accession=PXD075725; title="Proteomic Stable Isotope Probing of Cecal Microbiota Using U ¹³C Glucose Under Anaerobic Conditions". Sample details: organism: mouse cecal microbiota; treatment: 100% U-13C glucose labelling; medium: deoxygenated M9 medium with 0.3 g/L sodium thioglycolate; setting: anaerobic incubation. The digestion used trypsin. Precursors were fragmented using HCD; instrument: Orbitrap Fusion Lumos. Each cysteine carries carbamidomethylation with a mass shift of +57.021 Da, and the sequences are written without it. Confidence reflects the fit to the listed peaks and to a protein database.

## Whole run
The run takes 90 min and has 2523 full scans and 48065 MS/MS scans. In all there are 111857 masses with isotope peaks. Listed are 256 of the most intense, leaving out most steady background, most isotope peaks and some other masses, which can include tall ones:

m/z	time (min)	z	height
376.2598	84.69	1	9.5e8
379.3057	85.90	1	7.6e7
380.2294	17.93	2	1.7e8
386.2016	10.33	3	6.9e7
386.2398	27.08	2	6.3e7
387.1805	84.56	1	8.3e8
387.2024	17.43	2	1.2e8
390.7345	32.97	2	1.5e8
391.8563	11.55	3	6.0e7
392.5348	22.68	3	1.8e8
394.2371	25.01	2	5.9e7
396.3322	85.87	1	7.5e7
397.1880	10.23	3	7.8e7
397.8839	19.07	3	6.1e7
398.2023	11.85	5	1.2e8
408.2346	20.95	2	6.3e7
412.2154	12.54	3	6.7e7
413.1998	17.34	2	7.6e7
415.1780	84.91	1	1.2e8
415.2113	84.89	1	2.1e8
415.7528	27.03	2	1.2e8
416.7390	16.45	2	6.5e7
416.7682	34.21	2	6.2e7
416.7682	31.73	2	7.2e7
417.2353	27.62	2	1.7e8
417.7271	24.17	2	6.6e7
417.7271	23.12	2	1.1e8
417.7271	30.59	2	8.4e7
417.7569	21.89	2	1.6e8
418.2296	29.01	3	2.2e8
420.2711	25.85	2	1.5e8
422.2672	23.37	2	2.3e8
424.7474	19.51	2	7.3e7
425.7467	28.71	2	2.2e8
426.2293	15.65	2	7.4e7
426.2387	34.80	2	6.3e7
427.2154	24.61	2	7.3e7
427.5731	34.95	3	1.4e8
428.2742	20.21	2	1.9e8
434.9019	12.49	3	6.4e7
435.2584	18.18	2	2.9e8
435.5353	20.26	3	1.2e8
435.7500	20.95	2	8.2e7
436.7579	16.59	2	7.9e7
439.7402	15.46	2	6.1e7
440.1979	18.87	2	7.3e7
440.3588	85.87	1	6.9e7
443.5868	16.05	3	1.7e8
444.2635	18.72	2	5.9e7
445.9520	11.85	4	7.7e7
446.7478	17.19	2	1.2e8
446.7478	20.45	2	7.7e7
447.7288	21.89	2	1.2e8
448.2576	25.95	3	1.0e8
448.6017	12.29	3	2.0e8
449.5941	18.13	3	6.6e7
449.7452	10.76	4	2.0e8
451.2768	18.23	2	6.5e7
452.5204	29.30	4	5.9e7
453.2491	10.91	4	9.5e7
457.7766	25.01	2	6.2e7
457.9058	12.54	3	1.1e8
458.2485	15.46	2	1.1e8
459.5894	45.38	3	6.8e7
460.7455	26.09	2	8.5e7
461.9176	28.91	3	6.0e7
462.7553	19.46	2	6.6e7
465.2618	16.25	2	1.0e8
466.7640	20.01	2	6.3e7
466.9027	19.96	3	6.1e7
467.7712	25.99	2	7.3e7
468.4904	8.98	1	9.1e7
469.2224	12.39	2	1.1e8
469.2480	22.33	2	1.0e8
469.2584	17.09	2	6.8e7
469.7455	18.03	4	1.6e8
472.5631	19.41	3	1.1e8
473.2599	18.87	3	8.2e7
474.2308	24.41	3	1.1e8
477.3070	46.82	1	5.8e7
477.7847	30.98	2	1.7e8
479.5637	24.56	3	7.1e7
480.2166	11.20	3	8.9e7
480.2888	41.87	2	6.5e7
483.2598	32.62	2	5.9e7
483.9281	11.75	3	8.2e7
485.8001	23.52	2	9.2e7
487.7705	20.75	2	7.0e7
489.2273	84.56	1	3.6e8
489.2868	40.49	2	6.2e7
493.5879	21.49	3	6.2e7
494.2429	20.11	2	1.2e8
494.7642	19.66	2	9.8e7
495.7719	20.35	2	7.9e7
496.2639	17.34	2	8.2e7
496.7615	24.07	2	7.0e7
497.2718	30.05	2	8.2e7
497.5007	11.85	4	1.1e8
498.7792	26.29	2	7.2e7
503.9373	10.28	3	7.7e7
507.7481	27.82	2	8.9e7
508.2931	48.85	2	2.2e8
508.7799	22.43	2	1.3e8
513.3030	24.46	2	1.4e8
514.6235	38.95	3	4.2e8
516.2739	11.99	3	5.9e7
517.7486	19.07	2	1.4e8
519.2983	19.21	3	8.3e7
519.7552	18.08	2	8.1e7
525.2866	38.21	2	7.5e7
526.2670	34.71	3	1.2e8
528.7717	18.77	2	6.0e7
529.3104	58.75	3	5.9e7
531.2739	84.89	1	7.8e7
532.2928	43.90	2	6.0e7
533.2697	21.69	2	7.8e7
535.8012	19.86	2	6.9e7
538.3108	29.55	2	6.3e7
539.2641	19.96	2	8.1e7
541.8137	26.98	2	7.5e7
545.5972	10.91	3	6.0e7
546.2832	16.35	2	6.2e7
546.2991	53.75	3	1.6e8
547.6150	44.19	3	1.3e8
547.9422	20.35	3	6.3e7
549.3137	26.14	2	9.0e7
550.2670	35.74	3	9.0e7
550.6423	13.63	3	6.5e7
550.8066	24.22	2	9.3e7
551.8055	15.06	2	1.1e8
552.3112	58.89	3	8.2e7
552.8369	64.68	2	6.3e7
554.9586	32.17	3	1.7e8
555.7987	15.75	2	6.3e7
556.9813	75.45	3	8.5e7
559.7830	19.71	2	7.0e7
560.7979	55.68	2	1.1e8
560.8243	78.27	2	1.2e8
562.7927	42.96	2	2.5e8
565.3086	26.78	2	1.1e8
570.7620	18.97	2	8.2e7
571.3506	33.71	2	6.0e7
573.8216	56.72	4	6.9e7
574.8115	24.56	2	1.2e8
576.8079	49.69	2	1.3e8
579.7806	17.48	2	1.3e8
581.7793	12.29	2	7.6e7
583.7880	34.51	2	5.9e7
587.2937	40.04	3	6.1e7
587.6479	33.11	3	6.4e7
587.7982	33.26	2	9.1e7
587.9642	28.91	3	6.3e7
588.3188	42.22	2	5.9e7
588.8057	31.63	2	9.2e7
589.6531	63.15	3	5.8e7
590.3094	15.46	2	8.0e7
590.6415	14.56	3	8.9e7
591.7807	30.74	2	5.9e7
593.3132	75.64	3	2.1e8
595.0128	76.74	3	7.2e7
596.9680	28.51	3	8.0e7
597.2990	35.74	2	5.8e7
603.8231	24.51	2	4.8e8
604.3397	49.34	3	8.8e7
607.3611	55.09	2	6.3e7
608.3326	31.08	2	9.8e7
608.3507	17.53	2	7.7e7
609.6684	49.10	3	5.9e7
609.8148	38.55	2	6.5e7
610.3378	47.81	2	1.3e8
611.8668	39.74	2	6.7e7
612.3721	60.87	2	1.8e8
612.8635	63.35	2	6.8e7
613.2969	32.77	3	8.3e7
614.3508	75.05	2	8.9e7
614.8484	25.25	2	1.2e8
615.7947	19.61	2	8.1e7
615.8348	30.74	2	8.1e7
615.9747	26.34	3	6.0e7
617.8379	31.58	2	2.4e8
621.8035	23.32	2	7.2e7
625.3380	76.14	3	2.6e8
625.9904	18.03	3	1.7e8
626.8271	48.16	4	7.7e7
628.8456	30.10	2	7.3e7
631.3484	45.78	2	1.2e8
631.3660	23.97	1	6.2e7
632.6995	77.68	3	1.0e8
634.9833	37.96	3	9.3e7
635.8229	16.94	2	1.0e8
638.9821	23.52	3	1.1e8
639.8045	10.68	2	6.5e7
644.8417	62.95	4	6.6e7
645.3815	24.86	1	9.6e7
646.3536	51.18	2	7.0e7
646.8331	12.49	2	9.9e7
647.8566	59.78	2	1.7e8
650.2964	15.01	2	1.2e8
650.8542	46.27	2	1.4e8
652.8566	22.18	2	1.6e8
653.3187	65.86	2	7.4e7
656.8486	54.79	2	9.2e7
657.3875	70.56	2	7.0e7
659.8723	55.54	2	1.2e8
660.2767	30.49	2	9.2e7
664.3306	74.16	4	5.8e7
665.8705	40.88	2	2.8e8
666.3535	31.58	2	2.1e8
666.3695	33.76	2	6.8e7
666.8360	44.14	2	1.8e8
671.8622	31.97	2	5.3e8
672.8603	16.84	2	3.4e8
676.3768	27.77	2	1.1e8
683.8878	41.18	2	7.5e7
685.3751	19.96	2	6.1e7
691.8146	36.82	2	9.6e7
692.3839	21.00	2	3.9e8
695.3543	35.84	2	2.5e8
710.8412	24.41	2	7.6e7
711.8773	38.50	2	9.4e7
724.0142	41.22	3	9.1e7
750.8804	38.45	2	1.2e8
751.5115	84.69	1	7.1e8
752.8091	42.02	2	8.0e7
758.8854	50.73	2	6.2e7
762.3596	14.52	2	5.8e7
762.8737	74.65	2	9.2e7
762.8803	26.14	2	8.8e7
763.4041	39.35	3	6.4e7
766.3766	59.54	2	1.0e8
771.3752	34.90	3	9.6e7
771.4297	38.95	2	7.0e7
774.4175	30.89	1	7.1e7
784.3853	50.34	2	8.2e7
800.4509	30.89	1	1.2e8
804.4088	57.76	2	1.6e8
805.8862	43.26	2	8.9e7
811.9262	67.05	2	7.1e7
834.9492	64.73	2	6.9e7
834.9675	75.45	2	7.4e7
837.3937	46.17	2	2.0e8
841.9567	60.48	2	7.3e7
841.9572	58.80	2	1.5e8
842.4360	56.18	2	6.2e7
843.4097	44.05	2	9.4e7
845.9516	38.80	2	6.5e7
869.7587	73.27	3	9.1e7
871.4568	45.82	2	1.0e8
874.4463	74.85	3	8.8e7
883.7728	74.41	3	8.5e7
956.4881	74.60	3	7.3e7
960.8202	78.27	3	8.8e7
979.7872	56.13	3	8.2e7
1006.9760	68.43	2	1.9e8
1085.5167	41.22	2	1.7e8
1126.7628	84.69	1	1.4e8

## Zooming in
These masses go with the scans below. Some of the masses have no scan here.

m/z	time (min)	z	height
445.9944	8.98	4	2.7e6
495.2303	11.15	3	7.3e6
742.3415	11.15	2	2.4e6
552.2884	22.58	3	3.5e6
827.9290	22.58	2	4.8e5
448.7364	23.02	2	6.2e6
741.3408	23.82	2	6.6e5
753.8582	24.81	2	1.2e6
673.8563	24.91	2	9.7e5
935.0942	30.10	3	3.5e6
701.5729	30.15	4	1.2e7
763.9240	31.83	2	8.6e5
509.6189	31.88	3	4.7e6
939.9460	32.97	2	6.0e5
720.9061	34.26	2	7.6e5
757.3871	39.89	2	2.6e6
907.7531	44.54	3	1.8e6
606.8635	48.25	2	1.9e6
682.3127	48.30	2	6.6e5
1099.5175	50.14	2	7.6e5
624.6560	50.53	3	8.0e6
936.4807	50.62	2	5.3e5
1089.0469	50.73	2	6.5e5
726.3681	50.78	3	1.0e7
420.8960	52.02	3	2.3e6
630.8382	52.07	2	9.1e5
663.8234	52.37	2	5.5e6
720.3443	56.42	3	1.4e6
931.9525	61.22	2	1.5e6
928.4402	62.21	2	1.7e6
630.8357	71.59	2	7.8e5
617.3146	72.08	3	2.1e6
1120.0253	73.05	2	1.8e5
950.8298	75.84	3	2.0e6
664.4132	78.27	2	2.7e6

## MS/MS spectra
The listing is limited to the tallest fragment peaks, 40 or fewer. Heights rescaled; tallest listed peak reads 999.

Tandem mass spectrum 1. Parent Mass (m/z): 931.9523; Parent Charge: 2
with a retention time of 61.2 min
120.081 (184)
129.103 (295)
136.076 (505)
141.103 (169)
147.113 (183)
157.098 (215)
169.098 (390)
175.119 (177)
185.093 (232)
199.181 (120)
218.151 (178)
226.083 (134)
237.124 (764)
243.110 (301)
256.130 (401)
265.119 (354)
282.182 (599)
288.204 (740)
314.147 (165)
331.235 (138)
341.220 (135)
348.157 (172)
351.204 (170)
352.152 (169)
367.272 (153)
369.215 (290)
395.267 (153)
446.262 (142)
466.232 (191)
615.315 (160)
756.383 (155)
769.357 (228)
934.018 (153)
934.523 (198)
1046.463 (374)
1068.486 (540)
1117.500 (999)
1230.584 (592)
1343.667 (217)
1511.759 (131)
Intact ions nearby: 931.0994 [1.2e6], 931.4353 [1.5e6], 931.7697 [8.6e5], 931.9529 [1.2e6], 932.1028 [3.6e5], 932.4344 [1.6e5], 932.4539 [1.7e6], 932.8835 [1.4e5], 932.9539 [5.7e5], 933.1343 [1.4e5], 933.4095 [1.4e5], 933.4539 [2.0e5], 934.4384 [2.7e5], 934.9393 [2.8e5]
Proposed sequence: TYSPALIANYCYDLAK (confidence 99%)
Matched peaks:
y9 1117.500
a2 237.124
int. PAL 282.182
y10 1230.584
Y immonium 136.076
int. SPA 256.130
int. PA 169.098
y8 1046.463
b2 265.119
y1-H2O 129.103
int. SPAL 369.215
int. SP 185.093
y6 769.357
y11 1343.667
int. SP-CO 157.098
y1 147.113
y2 218.151
int. YSP 348.157
int. PA-CO 141.103
b3 352.152
b6-H2O 615.315
y13++ 756.383
int. PALI 395.267
y4 446.262
y3 331.235
y13 1511.759

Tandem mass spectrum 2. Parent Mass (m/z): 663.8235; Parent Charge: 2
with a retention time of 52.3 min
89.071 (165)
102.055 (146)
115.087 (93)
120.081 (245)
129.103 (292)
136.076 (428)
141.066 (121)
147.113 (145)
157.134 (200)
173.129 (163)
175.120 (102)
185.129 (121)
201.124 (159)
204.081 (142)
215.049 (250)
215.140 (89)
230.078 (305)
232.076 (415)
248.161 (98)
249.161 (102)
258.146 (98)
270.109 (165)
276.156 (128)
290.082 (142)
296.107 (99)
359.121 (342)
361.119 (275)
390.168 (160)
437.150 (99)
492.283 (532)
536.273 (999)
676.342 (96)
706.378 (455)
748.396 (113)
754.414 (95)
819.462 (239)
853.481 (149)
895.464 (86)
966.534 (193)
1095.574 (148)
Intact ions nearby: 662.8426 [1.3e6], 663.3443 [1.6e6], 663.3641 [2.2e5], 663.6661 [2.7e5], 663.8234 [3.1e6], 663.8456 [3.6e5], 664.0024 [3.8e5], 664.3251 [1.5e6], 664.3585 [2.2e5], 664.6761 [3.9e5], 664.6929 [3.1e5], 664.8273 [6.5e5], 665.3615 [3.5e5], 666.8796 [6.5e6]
Proposed sequence: ACEFLGLPYEK (confidence 99%)
Matched peaks:
y4 536.273
y6 706.378
Y immonium 136.076
b2 232.076
y1-H2O 129.103
b3 361.119
F immonium 120.081
y7 819.462
y8 966.534
int. PYE 390.168
y9 1095.574
E immonium 102.055
y1 147.113
int. CE 290.082
a2 204.081
y2 276.156
int. CEF 437.150
y2-H2O 258.146
Probably mixed in: NDEIVYVPFTK/2 at m/z 662.84, with b2 230.078, y2 248.161, b3 359.121, y4 492.283, y6 754.414, y7 853.481

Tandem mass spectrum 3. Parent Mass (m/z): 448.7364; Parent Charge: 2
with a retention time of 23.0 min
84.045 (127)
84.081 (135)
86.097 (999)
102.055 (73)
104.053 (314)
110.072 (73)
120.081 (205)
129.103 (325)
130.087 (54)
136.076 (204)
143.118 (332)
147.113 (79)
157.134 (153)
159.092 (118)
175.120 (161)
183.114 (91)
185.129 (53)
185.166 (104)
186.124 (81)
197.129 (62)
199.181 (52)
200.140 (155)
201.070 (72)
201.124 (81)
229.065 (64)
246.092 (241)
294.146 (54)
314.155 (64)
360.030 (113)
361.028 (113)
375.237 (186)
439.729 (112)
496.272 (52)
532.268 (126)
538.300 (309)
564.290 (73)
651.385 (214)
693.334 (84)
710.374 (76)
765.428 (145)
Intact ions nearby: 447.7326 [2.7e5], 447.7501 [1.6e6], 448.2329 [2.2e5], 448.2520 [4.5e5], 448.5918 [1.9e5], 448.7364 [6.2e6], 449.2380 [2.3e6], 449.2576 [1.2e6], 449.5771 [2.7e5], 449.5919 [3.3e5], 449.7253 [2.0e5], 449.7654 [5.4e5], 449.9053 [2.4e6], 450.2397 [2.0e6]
Proposed sequence: MNIYTVR (confidence 99%)
Matched peaks:
L/I immonium 86.097
M immonium 104.053
y4 538.300
b2 246.092
y5 651.385
Y immonium 136.076
y3 375.237
y1 175.120
y6 765.428
precursor-H2O++ 439.729
int. TV-H2O 183.114
int. TV 201.124
b2-NH3 229.065

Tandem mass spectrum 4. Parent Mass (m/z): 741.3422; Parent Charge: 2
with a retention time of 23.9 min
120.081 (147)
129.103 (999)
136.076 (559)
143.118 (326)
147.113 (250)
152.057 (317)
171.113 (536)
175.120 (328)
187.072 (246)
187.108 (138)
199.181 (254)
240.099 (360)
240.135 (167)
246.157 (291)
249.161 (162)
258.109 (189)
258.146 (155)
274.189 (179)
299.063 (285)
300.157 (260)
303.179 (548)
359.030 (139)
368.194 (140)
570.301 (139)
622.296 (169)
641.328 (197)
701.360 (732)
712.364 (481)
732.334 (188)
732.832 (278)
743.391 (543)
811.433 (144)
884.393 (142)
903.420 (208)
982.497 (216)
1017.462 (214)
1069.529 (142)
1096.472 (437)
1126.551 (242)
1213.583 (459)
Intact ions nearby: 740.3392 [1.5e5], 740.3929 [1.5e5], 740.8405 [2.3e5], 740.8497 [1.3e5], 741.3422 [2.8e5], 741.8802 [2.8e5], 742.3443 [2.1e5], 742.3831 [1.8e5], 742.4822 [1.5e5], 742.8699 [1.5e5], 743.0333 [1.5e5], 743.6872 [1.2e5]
Proposed sequence: EELDEFAASSQQK (confidence 45%)
Matched peaks:
y1-H2O 129.103
y7-H2O 701.360
precursor-NH3++ 732.832
y1 147.113
precursor-H2O++ 732.334
y2-NH3 258.146
F immonium 120.081
Probably mixed in: VAVSGSGNVATYTTR/2 at m/z 741.88, with b2 171.113, y1 175.120, y5 641.328, y6 712.364, y7 811.433, y9 982.497, y10 1069.529, y11 1126.551, y12 1213.583

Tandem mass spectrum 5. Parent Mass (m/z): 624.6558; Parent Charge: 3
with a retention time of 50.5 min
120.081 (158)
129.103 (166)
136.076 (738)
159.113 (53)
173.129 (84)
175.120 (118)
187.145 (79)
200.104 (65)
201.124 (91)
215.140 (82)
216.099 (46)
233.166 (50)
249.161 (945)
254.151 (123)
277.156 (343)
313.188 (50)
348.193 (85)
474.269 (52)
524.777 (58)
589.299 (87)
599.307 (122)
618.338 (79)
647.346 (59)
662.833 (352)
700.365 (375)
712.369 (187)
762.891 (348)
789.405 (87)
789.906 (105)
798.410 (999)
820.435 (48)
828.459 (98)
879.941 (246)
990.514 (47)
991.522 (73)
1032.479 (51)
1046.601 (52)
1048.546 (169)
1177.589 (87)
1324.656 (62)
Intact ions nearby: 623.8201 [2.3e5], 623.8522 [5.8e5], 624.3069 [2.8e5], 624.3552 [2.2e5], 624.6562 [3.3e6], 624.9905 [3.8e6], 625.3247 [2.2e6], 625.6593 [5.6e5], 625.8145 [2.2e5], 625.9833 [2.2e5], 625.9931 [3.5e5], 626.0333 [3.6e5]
Proposed sequence: LYATVFEGYKPEGLER (confidence 99%)
Matched peaks:
y14++ 798.410
a2 249.161
Y immonium 136.076
y6 700.365
y11++ 662.833
y13++ 762.891
b2 277.156
y15++ 879.941
y12++ 712.369
y9 1048.546
F immonium 120.081
y1 175.120
y14-H2O++ isotope 789.906
y7 828.459
int. TV 201.124
y14-H2O++ 789.405
y10 1177.589
y10++ 589.299
b3 348.193
int. TV-CO 173.129
y8 991.522
y11 1324.656
y9++ 524.777
y4 474.269

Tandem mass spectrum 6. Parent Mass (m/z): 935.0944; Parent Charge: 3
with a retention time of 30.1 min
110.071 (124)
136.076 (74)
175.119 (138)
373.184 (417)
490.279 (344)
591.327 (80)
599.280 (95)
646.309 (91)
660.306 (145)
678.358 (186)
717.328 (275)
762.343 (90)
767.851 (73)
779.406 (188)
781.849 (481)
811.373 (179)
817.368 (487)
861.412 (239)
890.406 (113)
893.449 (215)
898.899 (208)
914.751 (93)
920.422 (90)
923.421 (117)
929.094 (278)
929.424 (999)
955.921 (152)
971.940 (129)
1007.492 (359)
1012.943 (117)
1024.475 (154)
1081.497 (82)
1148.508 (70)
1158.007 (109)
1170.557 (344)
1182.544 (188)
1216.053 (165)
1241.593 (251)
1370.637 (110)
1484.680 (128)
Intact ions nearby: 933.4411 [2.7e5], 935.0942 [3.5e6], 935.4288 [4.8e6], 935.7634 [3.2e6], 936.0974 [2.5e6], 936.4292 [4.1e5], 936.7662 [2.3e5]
Proposed sequence: TRDPEYVYGTHNEAYNNTSTPAFR (confidence 99%)
Matched peaks:
precursor-NH3+++ 929.424
b14++ 817.368
b13++ 781.849
b3 373.184
y9 1007.492
y4 490.279
y10 1170.557
precursor-H2O+++ 929.094
b12++ 717.328
y11 1241.593
b7 861.412
y8 893.449
b15++ 898.899
y7 779.406
b10 1182.544
y6 678.358
y14++ 811.373
y21++ 1216.053
b8 1024.475
b16++ 955.921
b11++ 660.306
y1 175.119
y17++ 971.940
y13 1484.680
H immonium 110.071
b17++ 1012.943
y16++ 890.406
y12 1370.637
b5 599.280
b6 762.343
b9 1081.497
y5 591.327
Y immonium 136.076
b20-H2O++ 1148.508

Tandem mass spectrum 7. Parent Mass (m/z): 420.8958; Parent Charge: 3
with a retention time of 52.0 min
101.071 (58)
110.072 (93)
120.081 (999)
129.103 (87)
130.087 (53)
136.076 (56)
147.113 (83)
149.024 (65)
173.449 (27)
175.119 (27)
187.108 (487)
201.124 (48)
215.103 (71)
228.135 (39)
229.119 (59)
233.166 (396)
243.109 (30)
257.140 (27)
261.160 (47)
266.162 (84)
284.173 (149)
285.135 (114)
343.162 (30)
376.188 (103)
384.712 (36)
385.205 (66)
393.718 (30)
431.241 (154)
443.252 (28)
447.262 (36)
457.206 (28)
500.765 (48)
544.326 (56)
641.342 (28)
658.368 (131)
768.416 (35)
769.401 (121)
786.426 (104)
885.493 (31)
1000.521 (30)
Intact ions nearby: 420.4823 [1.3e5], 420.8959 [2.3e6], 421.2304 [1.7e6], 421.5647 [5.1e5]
Proposed sequence: FIDVQNIFHK (confidence 99%)
Matched peaks:
F immonium 120.081
int. DV-CO 187.108
a2 233.166
y3 431.241
y2 284.173
y5 658.368
y6-NH3 769.401
int. FH 285.135
y6 786.426
b3 376.188
H immonium 110.072
y1-H2O 129.103
y2-H2O 266.162
y1 147.113
int. DV 215.103
y6-NH3++ 385.205
int. ID 229.119
Q immonium 101.071
y4 544.326
y1-NH3 130.087
y8++ 500.765
int. ID-CO 201.124
b2 261.160
int. VQ 228.135
y7 885.493
int. DVQ 343.162
y8 1000.521
y6++ 393.718
int. QN 243.109
y5-NH3 641.342
int. DVQN 457.206
y7++ 443.252
int. FH-CO 257.140

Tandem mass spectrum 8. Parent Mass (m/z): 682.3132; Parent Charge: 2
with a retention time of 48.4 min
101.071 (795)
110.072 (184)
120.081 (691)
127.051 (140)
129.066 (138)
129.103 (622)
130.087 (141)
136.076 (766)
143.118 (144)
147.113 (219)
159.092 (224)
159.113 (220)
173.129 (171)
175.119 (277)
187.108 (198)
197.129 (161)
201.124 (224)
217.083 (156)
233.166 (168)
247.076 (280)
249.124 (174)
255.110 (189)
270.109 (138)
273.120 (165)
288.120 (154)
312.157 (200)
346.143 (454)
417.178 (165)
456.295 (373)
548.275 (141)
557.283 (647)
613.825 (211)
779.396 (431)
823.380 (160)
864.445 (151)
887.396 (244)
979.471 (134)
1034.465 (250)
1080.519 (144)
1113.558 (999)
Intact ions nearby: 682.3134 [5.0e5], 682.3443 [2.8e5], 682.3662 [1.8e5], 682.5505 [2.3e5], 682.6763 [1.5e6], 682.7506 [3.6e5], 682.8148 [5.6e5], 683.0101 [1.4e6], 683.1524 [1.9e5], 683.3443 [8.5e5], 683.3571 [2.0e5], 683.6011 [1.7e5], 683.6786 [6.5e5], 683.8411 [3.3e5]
Proposed sequence: DTIFTTEYSMR (confidence 90%)
Matched peaks:
Y immonium 136.076
F immonium 120.081
y1 175.119
y8 1034.465
y7 887.396
b3-H2O 312.157
b2 217.083

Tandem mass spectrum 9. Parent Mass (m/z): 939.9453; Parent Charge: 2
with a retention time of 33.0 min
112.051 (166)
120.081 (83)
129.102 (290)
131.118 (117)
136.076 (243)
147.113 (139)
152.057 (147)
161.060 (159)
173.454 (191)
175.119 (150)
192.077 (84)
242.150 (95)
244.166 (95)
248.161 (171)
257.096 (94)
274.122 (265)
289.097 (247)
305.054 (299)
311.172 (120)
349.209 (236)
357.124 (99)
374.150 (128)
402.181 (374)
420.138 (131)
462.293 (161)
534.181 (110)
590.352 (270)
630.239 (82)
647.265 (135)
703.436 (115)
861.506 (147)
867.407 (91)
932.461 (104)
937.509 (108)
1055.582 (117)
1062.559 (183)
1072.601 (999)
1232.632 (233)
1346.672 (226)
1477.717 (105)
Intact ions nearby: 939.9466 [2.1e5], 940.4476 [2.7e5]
Proposed sequence: ICQMNCPNGTIQLTTK (confidence 99%)
Matched peaks:
y10 1072.601
b3 402.181
y1-H2O 129.102
y5 590.352
b2 274.122
int. CQ 289.097
y3 349.209
y11 1232.632
y12 1346.672
y2 248.161
y4 462.293
y8 861.506
y1 147.113
b5 647.265
int. CQM 420.138
int. QMN 374.150
y10-NH3 1055.582
y6 703.436
int. CQMN 534.181
y13 1477.717
int. IQ 242.150
b5-NH3 630.239

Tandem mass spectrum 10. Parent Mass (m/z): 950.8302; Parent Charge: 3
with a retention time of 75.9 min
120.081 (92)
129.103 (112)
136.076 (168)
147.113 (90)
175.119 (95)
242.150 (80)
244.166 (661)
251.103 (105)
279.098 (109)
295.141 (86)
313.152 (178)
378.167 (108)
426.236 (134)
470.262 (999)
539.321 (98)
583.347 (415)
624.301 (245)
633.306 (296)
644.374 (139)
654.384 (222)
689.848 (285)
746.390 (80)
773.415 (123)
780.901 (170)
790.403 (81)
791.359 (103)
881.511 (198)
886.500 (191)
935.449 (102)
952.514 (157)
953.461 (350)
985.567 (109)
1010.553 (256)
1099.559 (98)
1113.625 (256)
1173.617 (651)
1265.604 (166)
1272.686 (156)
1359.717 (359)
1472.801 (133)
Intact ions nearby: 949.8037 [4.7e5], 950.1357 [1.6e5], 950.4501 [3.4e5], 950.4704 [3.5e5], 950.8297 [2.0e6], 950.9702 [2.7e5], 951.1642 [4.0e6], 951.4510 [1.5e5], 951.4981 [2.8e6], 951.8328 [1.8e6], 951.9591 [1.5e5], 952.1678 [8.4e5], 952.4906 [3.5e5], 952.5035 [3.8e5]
Proposed sequence: YGLSSKDTTPSQILSVYENLALPEPK (confidence 99%)
Matched peaks:
y4 470.262
y2 244.166
y10 1173.617
y5 583.347
y12 1359.717
b9 953.461
b12++ 633.306
b13++ 689.848
y9 1010.553
b12-H2O++ 624.301
y6 654.384
y8 881.511
int. PSQ 313.152
b15-H2O++ 780.901
Y immonium 136.076
b12 1265.604
y11 1272.686
int. PSQI 426.236
y13 1472.801
y1-H2O 129.103
b9-H2O 935.449
y20-NH3++ 1099.559
int. PSQIL 539.321
y1 147.113
int. PSQ-H2O 295.141
b14++ 746.390
int. QI 242.150

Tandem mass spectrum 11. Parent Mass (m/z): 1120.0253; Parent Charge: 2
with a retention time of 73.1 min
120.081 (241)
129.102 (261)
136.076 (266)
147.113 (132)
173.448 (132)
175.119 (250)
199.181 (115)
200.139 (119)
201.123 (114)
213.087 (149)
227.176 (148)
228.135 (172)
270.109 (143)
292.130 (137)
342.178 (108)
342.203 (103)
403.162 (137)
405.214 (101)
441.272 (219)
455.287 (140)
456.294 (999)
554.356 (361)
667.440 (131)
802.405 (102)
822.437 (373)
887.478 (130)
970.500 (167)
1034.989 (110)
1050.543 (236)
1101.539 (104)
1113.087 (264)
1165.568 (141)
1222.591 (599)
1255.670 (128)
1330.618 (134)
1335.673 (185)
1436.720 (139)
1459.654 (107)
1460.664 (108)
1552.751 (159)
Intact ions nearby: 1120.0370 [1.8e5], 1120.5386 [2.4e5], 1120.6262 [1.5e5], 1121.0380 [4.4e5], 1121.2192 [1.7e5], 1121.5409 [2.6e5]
Proposed sequence: LGPDTGFDTIGDYSCAIPIAR (confidence 90%)
Matched peaks:
y4 456.294
y11 1222.591
Y immonium 136.076
y1 175.119
F immonium 120.081
y9 1050.543
y12 1335.673
int. PD 213.087
int. GPD 270.109
y10 1165.568
y13 1436.720
y8 887.478
y19++ 1034.989

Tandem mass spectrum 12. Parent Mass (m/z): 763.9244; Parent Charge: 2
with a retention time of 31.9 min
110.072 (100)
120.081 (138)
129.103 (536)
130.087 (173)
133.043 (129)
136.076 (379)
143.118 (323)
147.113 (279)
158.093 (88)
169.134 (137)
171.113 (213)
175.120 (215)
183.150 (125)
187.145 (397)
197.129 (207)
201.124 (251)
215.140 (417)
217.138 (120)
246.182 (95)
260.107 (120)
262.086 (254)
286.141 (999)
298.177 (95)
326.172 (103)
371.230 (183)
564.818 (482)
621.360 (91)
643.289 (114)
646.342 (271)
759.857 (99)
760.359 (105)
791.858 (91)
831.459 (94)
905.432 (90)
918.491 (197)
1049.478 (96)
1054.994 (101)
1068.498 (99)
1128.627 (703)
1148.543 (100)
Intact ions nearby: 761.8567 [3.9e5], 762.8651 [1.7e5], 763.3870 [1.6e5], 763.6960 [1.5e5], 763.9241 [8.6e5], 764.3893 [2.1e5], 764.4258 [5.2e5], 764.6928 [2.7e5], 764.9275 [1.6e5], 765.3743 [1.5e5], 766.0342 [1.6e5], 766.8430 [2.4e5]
Proposed sequence: GLDIPLSGKPSSEVK (confidence 99%)
Matched peaks:
b3 286.141
y11 1128.627
y1-H2O 129.103
y11++ 564.818
a2 143.118
y1 147.113
y6 646.342
int. LS 201.124
b2 171.113
y9 918.491
y1-NH3 130.087
int. DIP 326.172
int. PLS 298.177
y2 246.182
y8 831.459
y12++ 621.360

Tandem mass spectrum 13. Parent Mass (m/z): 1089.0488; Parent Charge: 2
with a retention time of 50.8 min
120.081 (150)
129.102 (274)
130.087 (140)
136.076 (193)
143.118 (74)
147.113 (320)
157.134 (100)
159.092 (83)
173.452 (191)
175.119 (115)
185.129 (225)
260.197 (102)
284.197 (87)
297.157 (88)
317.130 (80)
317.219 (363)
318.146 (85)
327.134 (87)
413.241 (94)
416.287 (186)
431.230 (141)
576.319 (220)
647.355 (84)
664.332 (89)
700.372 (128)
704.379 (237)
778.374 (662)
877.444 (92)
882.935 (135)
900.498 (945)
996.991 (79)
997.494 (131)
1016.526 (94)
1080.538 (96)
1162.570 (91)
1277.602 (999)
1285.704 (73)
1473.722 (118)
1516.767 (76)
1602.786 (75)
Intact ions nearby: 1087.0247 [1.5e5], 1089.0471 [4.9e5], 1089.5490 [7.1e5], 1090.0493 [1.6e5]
Proposed sequence: IAVESYDDRIDPVGACVGIK (confidence 99%)
Matched peaks:
b11 1277.602
y9 900.498
y3 317.219
y1 147.113
y1-H2O 129.102
y7 704.379
b2 185.129
y5 576.319
Y immonium 136.076
y4 416.287
y1-NH3 130.087
y16++ 882.935
y18++ isotope 997.494
y13++ 700.372
b13 1473.722
y2 260.197
a2 157.134
precursor-NH3++ 1080.538
b4 413.241
b10 1162.570
b3 284.197
y6 647.355
int. CVG 317.130
y18++ 996.991

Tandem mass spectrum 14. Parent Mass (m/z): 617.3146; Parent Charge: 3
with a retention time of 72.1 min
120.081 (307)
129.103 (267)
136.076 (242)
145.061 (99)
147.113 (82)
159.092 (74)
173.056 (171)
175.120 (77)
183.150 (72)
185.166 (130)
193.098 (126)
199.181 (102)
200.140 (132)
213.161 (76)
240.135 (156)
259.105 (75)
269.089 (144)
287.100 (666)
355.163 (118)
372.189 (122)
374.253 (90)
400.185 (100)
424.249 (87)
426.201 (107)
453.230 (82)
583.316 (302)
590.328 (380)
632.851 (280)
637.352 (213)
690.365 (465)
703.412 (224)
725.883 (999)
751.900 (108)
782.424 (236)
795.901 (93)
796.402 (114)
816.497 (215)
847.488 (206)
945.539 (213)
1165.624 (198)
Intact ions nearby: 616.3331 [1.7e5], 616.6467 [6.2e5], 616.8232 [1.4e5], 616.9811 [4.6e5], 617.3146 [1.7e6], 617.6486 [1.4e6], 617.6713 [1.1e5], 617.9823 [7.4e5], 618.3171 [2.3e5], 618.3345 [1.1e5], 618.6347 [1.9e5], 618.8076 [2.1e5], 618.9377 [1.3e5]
Proposed sequence: DGNIADVGYELISEARK (confidence 99%)
Matched peaks:
y13++ 725.883
b3 287.100
y12++ 690.365
y5 590.328
y10++ 583.316
y11++ 632.851
y1-H2O 129.103
Y immonium 136.076
y14++ 782.424
y6 703.412
y7 816.497
y8 945.539
y10 1165.624
b2 173.056
b3-H2O 269.089
a4 372.189
b4 400.185
a2 145.061
y3 374.253
y1 147.113
a3 259.105

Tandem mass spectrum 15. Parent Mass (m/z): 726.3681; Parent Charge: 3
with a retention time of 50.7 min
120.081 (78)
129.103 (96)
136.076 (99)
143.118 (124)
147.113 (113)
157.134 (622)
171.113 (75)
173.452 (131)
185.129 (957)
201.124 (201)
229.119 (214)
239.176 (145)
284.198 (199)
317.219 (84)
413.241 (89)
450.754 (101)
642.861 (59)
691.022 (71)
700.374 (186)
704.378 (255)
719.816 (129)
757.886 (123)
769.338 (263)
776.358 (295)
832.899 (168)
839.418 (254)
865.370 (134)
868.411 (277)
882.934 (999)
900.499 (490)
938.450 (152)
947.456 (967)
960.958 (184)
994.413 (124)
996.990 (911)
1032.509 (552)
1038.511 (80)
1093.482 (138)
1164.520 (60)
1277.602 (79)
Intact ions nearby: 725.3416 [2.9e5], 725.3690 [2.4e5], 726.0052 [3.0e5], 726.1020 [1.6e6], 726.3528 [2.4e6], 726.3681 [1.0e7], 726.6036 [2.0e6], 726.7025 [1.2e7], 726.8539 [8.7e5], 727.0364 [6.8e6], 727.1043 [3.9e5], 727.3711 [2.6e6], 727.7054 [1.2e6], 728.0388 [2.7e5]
Same neutral mass as scan 13, at another charge and at about the same time. Shared peaks include scan 13's b11, y1, y3, y7, y9, y13++, y16++ and y18++.
Proposed sequence: IAVESYDDRIDPVGACVGIK (confidence 99%)
Matched peaks:
y16++ 882.934
y17++ 947.456
b2 185.129
y18++ 996.990
a2 157.134
y19++ 1032.509
y9 900.499
y7 704.378
y15++ 839.418
int. VE 229.119
int. VE-CO 201.124
b3 284.198
y13++ 700.374
y17-H2O++ 938.450
int. AV-CO 143.118
y14++ 757.886
y1 147.113
y9++ 450.754
Y immonium 136.076
y1-H2O 129.103
b4 413.241
y3 317.219
b11 1277.602
int. AV 171.113
y12++ 642.861

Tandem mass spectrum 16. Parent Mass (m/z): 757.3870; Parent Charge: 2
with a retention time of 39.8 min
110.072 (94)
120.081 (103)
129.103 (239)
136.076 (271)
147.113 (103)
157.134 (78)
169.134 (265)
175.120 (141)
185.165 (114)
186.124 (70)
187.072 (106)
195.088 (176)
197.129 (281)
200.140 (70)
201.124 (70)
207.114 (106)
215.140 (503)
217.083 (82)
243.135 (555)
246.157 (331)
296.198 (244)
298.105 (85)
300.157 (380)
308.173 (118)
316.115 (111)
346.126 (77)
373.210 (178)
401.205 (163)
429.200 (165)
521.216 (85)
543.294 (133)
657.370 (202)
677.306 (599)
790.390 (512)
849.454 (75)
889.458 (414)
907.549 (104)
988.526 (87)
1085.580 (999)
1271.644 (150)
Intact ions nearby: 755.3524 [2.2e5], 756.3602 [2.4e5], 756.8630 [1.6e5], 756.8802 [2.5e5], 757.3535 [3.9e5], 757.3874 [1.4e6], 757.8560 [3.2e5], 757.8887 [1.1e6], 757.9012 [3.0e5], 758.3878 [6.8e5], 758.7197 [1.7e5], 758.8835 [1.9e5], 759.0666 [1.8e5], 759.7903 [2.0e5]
Proposed sequence: unknown

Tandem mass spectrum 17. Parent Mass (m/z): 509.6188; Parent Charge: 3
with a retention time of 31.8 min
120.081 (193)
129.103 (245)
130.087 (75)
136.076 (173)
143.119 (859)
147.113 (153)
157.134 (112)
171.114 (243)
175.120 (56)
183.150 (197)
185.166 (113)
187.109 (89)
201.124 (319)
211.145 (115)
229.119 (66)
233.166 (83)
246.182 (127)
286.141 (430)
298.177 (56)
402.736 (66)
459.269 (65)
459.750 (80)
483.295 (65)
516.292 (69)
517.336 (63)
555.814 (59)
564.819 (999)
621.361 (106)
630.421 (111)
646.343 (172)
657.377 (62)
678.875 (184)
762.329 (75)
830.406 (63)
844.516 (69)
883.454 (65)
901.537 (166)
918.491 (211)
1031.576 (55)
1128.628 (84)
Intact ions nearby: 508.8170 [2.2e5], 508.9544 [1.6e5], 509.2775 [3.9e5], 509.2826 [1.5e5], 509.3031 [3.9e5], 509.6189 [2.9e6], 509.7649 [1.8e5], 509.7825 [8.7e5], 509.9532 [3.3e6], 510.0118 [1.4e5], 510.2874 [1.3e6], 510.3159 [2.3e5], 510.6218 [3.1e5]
The same neutral mass as scan 12, in a different charge state and at about the same time. The peaks in common include scan 12's b3, y1, y2, y6, y9, y11, y11++ and y12++.
Proposed sequence: GLDIPLSGKPSSEVK (confidence 99%)
Matched peaks:
y11++ 564.819
a2 143.119
b3 286.141
int. LS 201.124
y1-H2O 129.103
b2 171.114
y9 918.491
int. IP-CO 183.150
y13++ 678.875
y6 646.343
y1 147.113
y2 246.182
int. IP 211.145
y12++ 621.361
y11 1128.628
y9++ 459.750
y1-NH3 130.087
y10++ 516.292
int. LD 229.119
int. PLSGK 483.295
y11-H2O++ 555.814
int. PLS 298.177
y10 1031.576

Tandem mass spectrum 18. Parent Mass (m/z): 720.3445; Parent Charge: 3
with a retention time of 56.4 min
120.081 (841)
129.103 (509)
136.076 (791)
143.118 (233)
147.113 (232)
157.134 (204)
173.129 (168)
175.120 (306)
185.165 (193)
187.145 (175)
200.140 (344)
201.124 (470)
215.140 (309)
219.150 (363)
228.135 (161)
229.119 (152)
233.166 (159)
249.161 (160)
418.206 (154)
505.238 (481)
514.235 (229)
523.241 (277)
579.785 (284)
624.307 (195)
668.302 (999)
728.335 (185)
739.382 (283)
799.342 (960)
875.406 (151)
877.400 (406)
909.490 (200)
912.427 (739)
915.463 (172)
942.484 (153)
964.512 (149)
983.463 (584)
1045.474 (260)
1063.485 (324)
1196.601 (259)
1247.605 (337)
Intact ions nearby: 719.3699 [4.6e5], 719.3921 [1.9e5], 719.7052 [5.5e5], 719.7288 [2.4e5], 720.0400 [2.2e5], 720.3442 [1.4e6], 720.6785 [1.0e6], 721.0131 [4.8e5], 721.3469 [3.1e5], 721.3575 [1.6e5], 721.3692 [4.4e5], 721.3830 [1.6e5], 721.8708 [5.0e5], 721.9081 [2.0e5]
Proposed sequence: VNRGDADFSTLAIMYSQDR (confidence 99%)
Matched peaks:
y5 668.302
y6 799.342
F immonium 120.081
Y immonium 136.076
y7 912.427
y8 983.463
y4 505.238
b12 1247.605
b10 1063.485
int. TL 215.140
y1 175.120
b11-H2O++ 579.785
b10-H2O++ 523.241
b10-H2O 1045.474
b12++ 624.307
b7 728.335
int. TL-CO 187.145
y3 418.206
b8 875.406

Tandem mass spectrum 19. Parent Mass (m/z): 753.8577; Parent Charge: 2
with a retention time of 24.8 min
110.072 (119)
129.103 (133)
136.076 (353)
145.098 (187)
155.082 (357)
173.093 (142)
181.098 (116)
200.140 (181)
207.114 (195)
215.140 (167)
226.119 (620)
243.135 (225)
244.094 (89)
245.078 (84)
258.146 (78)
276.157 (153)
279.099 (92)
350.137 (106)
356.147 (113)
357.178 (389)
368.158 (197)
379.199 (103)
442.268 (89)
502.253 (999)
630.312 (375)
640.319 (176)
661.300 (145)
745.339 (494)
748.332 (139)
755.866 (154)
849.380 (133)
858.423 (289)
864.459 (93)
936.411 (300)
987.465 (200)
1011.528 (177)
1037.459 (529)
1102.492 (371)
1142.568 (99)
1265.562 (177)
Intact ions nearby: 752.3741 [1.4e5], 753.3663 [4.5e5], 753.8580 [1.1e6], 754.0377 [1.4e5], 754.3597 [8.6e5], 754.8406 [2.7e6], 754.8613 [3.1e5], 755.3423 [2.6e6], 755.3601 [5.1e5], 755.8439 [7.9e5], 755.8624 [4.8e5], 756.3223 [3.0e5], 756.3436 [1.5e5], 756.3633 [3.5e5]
Proposed sequence: IENITSTSPEMER (confidence 99%)
Matched peaks:
y9 1037.459
b3 357.178
y8 936.411
b2 243.135
a2 215.140
y5 661.300
y6 748.332
y7 849.380
Probably mixed in: ATAYDEIDGAPEEK/2 at m/z 754.84, with b2 173.093, y2 276.157, y4 502.253, y6 630.312, y7 745.339, y8 858.423, y9 987.465, y10 1102.492, y11 1265.562

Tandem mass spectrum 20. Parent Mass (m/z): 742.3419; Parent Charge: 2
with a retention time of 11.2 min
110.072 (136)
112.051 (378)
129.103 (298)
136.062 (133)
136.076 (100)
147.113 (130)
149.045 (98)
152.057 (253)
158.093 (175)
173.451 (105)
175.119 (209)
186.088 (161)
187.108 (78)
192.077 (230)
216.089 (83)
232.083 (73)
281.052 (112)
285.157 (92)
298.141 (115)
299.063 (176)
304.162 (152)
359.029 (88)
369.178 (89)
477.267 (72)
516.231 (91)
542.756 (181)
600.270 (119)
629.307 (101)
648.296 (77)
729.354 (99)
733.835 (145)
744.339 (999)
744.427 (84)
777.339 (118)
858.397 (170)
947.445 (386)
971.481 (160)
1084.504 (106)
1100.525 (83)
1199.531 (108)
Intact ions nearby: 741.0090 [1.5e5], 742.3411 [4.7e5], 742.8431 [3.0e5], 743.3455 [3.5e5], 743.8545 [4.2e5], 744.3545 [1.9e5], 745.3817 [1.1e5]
Proposed sequence: NAVDHGIETNEER (confidence 99%)
Matched peaks:
y8 947.445
y1 175.119
y9++ 542.756
a2 158.093
b2 186.088
y2 304.162
precursor-NH3++ 733.835
H immonium 110.072
y10++ 600.270
y6 777.339
y10 1199.531
y9 1084.504
b3 285.157
y5 648.296

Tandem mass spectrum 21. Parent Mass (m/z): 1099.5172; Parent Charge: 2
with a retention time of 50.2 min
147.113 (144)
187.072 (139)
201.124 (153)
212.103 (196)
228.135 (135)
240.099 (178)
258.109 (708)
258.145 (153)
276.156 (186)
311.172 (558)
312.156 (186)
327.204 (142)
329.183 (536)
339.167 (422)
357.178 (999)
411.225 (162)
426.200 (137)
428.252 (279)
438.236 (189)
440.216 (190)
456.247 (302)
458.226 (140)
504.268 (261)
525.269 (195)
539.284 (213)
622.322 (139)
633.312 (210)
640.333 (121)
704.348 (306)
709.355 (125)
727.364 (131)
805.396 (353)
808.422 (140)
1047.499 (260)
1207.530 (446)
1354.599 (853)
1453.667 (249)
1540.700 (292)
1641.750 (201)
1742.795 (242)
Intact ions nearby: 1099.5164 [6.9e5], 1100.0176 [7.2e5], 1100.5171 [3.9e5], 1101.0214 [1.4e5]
Proposed sequence: EGAVVTTSVFCNQTAEDIEK (confidence 99%)
Matched peaks:
b4 357.178
y11 1354.599
b3 258.109
a4 329.183
y10 1207.530
b4-H2O 339.167
y7 805.396
y6 704.348
b5 456.247
y13 1540.700
a5 428.252
y4 504.268
y9 1047.499
y12 1453.667
y15 1742.795
b6-H2O 539.284
y5 633.312
y14 1641.750
b5-H2O 438.236
y2 276.156
b3-H2O 240.099
int. VT 201.124
y2-H2O 258.145
y1 147.113
int. GAVV 327.204
b2 187.072
int. GAV 228.135
b8-H2O 727.364
b7-H2O 640.333

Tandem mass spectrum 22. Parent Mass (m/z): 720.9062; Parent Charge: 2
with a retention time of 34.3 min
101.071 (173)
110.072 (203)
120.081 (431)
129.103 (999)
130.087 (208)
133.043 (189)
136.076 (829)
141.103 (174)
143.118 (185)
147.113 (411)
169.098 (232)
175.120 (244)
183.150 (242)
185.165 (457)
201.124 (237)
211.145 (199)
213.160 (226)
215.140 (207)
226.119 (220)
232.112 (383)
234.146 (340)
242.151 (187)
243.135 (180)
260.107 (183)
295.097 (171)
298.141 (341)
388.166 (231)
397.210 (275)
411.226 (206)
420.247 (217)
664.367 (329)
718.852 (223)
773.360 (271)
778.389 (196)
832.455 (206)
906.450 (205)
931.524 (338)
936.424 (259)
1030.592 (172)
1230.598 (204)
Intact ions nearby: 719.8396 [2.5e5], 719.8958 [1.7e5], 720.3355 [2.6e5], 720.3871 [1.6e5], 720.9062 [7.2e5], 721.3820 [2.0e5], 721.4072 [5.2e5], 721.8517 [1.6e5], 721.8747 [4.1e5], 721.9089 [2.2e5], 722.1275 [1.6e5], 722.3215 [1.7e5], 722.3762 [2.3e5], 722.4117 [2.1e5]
Proposed sequence: LPAEVVQNGISVSK (confidence 99%)
Matched peaks:
y1-H2O 129.103
y1 147.113
int. PAE 298.141
y2 234.146
y9 931.524
y13++ 664.367
int. PAEV 397.210
a2 183.150
y4 420.247
y1-NH3 130.087
b4 411.226
y8 832.455
b2 211.145
Q immonium 101.071
y10 1030.592

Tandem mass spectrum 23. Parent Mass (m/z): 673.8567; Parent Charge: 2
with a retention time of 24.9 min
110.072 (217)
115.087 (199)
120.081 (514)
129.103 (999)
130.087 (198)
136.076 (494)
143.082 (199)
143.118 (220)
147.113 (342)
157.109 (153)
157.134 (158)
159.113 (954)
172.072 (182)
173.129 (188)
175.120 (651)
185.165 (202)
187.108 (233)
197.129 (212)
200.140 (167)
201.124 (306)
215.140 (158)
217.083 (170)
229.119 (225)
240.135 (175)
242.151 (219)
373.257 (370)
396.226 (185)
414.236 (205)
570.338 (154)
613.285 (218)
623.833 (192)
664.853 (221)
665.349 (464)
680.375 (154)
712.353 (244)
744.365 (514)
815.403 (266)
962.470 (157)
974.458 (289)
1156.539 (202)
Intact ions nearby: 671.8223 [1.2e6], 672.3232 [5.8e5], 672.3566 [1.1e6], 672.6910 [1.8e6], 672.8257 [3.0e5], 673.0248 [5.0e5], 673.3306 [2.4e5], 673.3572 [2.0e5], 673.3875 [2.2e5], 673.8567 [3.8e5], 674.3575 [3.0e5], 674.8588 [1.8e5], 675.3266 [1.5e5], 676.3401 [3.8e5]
Proposed sequence: RPYELEADVVR (confidence 60%)
Matched peaks:
y1 175.120
Y immonium 136.076
precursor-NH3++ 665.349
y3 373.257
b8 974.458
precursor-H2O++ 664.853
y1-H2O 157.109

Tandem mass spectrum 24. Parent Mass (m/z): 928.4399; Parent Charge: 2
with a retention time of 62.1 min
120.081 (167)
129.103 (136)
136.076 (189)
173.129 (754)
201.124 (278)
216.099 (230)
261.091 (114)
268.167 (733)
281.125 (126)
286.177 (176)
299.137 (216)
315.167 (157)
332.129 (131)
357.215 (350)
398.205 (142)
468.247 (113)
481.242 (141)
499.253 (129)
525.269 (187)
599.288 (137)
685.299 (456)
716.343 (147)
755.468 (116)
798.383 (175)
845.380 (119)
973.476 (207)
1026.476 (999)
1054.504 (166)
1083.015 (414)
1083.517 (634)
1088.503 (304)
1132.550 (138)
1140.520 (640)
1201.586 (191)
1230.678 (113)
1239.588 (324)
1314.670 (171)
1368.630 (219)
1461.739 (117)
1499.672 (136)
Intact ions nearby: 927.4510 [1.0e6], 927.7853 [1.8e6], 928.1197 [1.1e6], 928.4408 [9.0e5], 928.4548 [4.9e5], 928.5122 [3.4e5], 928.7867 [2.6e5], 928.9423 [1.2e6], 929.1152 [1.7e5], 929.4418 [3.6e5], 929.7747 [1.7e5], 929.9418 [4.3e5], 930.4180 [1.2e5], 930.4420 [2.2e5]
Proposed sequence: ATLAMEVNPMICGSSFK (confidence 99%)
Matched peaks:
y9 1026.476
b3-H2O 268.167
y10 1140.520
y6 685.299
b4 357.215
y11 1239.588
y12 1368.630
y5 525.269
b3 286.177
y7 798.383
F immonium 120.081
b6-H2O 599.288
y1-H2O 129.103
y13 1499.672
int. AME 332.129
int. ME 261.091
y4 468.247
Probably mixed in: TVNTTVGPEQEYFLIDKEYYSQR/3 at m/z 927.45, with b2 201.124, b3 315.167, y5 716.343, y6 845.380, y7 973.476, y8 1088.503, y9 1201.586, y10 1314.670, y11 1461.739

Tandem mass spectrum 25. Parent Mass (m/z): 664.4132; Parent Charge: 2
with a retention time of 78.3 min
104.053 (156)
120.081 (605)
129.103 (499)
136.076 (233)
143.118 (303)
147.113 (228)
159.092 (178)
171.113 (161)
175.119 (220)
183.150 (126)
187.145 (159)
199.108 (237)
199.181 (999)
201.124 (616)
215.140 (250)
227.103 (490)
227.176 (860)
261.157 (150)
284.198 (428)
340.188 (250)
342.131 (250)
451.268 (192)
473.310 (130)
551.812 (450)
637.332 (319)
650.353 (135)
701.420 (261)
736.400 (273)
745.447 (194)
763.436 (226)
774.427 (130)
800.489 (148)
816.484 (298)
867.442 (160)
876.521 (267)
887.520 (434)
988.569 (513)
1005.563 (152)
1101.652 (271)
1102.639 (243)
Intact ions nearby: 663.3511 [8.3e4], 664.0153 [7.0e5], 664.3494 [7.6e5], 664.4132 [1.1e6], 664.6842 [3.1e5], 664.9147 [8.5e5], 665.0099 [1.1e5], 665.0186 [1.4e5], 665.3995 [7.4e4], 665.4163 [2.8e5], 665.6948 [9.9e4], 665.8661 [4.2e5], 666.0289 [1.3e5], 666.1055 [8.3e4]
Proposed sequence: LLITSVIDNLVK (confidence 99%)
Matched peaks:
a2 199.181
b2 227.176
y9 988.569
y1-H2O 129.103
y8 887.520
y10 1101.652
y6 701.420
y1 147.113
y7 800.489
y4 473.310
Probably mixed in: GLLVPDEITNAMVADYLR/3 at m/z 664.02, with b2 171.113, y1 175.119, b3 284.198, y3 451.268, y5 637.332, y6 736.400, y7 867.442

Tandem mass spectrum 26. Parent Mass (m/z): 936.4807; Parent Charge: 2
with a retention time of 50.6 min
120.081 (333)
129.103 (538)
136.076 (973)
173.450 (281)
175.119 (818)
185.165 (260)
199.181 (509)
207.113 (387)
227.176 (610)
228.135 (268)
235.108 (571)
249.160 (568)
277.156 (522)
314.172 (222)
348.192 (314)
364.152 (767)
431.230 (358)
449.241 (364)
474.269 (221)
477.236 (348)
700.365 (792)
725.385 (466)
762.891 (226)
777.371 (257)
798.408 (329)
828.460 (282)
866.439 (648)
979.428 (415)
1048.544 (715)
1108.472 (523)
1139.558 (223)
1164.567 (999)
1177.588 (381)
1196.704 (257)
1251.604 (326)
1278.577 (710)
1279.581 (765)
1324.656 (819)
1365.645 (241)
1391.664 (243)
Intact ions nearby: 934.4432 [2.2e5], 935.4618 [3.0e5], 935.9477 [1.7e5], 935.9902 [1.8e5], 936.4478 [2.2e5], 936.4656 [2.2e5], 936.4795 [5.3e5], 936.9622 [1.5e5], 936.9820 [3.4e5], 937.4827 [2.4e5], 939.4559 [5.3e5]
The same neutral mass as scan 5, at another charge and at about the same time. Recurring here: that scan's y4, y6, y7, y9, y10, y11, y13++ and y14++.
Proposed sequence: LYATVFEGYKPEGLER (confidence 99%)
Matched peaks:
Y immonium 136.076
y11 1324.656
y1 175.119
y6 700.365
y9 1048.544
int. YA 235.108
a2 249.160
b2 277.156
int. YA-CO 207.113
y10 1177.588
b4 449.241
b4-H2O 431.230
int. TVFE 477.236
F immonium 120.081
y14++ 798.408
b3 348.192
y7 828.460
y13++ 762.891
y4 474.269

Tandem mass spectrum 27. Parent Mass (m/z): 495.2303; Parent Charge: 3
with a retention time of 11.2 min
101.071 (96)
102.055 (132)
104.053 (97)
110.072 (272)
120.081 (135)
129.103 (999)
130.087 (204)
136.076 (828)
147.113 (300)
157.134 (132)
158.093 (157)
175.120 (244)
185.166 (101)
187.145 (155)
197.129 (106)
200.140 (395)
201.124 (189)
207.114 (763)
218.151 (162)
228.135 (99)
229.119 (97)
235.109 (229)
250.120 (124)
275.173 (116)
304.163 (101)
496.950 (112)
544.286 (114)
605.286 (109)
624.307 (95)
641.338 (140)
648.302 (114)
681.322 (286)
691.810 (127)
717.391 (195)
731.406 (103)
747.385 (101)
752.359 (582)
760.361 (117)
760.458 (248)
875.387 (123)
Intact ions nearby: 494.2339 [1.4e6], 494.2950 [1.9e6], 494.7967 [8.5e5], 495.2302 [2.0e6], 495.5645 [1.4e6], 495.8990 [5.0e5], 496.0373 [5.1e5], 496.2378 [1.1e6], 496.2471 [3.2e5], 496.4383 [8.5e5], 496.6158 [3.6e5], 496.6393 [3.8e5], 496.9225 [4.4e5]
Same neutral mass as scan 20, at another charge and at about the same time. Shared peaks include scan 20's y1, y2 and y5.
Proposed sequence: NAVDHGIETNEER (confidence 90%)
Matched peaks:
H immonium 110.072
y1 175.120
a2 158.093
E immonium 102.055
y5 648.302
y2 304.163

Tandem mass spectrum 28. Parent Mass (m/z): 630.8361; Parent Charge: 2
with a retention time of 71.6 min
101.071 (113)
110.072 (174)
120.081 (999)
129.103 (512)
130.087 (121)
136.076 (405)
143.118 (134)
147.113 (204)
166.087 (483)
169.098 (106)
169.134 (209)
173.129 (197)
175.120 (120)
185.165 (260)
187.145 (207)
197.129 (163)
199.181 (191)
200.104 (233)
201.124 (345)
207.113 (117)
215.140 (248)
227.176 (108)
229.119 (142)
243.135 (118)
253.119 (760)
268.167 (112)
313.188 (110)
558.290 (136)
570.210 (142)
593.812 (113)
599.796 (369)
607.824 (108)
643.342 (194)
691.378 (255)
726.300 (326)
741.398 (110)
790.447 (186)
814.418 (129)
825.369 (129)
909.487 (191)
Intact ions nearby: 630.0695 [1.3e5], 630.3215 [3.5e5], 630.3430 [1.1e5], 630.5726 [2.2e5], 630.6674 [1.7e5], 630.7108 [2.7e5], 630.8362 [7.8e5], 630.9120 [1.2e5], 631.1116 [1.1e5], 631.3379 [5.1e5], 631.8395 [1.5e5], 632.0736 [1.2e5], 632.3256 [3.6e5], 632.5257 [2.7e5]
Proposed sequence: LLGVCPTPAVSF (confidence 85%)
Matched peaks:
F immonium 120.081
y2 253.119
y1 166.087
a2 199.181
b9 909.487
int. PAV 268.167
b7 741.398
b2 227.176

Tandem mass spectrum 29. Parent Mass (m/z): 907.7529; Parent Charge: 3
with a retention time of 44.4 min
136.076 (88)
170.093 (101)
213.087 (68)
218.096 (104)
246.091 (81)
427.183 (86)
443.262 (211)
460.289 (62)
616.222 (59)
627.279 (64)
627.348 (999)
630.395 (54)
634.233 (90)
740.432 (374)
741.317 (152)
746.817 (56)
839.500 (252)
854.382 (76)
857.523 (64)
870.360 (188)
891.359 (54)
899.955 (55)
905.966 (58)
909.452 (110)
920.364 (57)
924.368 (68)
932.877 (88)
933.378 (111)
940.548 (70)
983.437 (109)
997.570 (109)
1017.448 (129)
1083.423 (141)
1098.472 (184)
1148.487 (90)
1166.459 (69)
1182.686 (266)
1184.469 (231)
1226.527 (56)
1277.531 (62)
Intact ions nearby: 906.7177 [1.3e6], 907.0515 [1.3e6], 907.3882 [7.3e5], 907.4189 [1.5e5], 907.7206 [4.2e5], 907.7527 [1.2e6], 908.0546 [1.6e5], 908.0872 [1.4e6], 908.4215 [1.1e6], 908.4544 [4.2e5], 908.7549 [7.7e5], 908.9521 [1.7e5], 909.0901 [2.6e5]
Proposed sequence: NMSSEYHAYTPDVDNGTVIPSPQAK (confidence 90%)
Matched peaks:
y6 627.348
y7 740.432
y8 839.500
b10 1184.469
y4 443.262
b9 1083.423
b17-NH3++ 933.378
y10 997.570
a2 218.096
Y immonium 136.076
b17-H2O++ 932.877
int. PDVD 427.183
b2 246.091
y9 940.548
b10-H2O 1166.459
int. PD 213.087
b8 920.364
b16++ 891.359

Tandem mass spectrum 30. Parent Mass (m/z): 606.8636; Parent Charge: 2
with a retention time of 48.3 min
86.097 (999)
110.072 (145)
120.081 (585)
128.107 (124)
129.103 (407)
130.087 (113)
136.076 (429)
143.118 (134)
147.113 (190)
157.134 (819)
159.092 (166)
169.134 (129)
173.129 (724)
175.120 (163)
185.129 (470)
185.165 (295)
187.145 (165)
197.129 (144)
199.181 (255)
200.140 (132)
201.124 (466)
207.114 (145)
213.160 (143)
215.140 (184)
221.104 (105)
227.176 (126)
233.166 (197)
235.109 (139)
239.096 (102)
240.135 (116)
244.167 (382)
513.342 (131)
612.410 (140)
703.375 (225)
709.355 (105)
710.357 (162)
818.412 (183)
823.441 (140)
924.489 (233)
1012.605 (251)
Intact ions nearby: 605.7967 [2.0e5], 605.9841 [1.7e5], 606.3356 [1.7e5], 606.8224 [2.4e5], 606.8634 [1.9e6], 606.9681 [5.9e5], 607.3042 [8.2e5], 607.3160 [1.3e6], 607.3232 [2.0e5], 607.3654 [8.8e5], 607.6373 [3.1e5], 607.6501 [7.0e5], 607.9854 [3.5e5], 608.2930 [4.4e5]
Proposed sequence: VTGTEIVGLVPK (confidence 90%)
Matched peaks:
L/I immonium 86.097
a2 173.129
b2 201.124
y1-H2O 129.103
y2 244.167
y10 1012.605
y1 147.113
y6 612.410
y5 513.342
b3-H2O 240.135
y1-NH3 130.087

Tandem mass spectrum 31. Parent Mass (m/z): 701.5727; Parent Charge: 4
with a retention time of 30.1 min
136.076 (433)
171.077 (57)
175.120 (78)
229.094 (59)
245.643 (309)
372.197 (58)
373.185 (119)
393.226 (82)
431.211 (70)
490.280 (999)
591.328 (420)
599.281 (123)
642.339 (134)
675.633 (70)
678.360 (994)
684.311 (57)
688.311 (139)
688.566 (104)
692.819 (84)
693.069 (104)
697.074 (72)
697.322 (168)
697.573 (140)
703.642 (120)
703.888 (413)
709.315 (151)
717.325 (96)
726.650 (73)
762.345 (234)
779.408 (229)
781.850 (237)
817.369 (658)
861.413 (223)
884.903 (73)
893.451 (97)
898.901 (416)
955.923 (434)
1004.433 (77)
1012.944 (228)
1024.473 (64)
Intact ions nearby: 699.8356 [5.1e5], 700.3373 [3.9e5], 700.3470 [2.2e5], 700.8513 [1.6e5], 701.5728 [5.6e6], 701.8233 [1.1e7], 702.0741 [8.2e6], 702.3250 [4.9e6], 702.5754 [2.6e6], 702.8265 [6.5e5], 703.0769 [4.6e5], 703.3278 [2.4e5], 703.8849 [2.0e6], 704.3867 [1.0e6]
Same neutral mass as scan 6, at another charge and at about the same time. Shared peaks include that scan's b16++, b17++, y1, y4, y5, y6, y7 and y8.
Proposed sequence: TRDPEYVYGTHNEAYNNTSTPAFR (confidence 99%)
Matched peaks:
y4 490.280
y6 678.360
b14++ 817.369
b16++ 955.923
Y immonium 136.076
y5 591.328
b15++ 898.901
y4++ 245.643
b13++ 781.850
b6 762.345
y7 779.408
b17++ 1012.944
b7 861.413
precursor-NH3++++ 697.322
b18+++ 709.315
precursor-NH3++++ isotope 697.573
b5 599.281
b3 373.185
y8 893.451
b12++ 717.325
y3 393.226
y1 175.120
b17-NH3++ 1004.433
precursor-H2O++++ 697.074
b17+++ 675.633
b7++ 431.211
b8 1024.473
int. NN 229.094

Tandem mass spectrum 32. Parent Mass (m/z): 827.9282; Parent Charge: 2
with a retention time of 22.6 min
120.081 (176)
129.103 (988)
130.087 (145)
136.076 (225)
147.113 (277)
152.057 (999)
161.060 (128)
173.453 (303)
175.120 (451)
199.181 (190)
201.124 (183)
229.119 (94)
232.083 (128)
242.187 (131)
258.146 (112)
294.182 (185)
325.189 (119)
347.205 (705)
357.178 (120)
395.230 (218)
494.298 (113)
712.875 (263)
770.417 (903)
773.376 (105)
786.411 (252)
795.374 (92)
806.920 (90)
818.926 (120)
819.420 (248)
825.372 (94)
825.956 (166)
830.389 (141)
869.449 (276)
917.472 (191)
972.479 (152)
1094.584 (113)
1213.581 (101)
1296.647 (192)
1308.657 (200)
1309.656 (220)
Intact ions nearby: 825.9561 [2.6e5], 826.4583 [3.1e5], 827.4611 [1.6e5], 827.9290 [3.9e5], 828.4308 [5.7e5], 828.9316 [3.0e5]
Proposed sequence: DLQIGRGEPVQDTAR (confidence 99%)
Matched peaks:
y14++ 770.417
y3 347.205
y1 175.120
b8 869.449
y7 786.411
precursor-NH3++ 819.420
b12 isotope 1309.656
b12 1308.657
a2 201.124
y9 972.479
precursor-H2O++ 818.926
b3 357.178
int. PVQ 325.189
b2 229.119

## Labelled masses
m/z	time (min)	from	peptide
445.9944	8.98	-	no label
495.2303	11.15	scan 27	NAVDHGIETNEER
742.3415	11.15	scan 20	NAVDHGIETNEER
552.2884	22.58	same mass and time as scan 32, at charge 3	DLQIGRGEPVQDTAR
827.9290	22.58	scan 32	DLQIGRGEPVQDTAR
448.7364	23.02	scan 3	MNIYTVR
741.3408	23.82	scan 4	EELDEFAASSQQK (only a guess)
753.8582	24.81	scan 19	IENITSTSPEMER
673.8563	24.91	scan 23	RPYELEADVVR (uncertain)
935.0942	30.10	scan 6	TRDPEYVYGTHNEAYNNTSTPAFR
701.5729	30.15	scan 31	TRDPEYVYGTHNEAYNNTSTPAFR
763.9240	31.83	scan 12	GLDIPLSGKPSSEVK
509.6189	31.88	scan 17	GLDIPLSGKPSSEVK
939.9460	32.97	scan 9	ICQMNCPNGTIQLTTK
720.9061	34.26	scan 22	LPAEVVQNGISVSK
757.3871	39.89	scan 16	no label
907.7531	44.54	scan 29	NMSSEYHAYTPDVDNGTVIPSPQAK
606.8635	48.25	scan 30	VTGTEIVGLVPK
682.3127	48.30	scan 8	DTIFTTEYSMR
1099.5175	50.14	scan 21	EGAVVTTSVFCNQTAEDIEK
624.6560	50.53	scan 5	LYATVFEGYKPEGLER
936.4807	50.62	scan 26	LYATVFEGYKPEGLER
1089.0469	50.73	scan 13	IAVESYDDRIDPVGACVGIK
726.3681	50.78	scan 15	IAVESYDDRIDPVGACVGIK
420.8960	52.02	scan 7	FIDVQNIFHK
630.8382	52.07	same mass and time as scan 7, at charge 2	FIDVQNIFHK
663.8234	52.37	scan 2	ACEFLGLPYEK
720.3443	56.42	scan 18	VNRGDADFSTLAIMYSQDR
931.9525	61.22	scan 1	TYSPALIANYCYDLAK
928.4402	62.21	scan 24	ATLAMEVNPMICGSSFK
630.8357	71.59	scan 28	LLGVCPTPAVSF
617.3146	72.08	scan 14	DGNIADVGYELISEARK
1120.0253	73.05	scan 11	LGPDTGFDTIGDYSCAIPIAR
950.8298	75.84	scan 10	YGLSSKDTTPSQILSVYENLALPEPK
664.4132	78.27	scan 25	LLITSVIDNLVK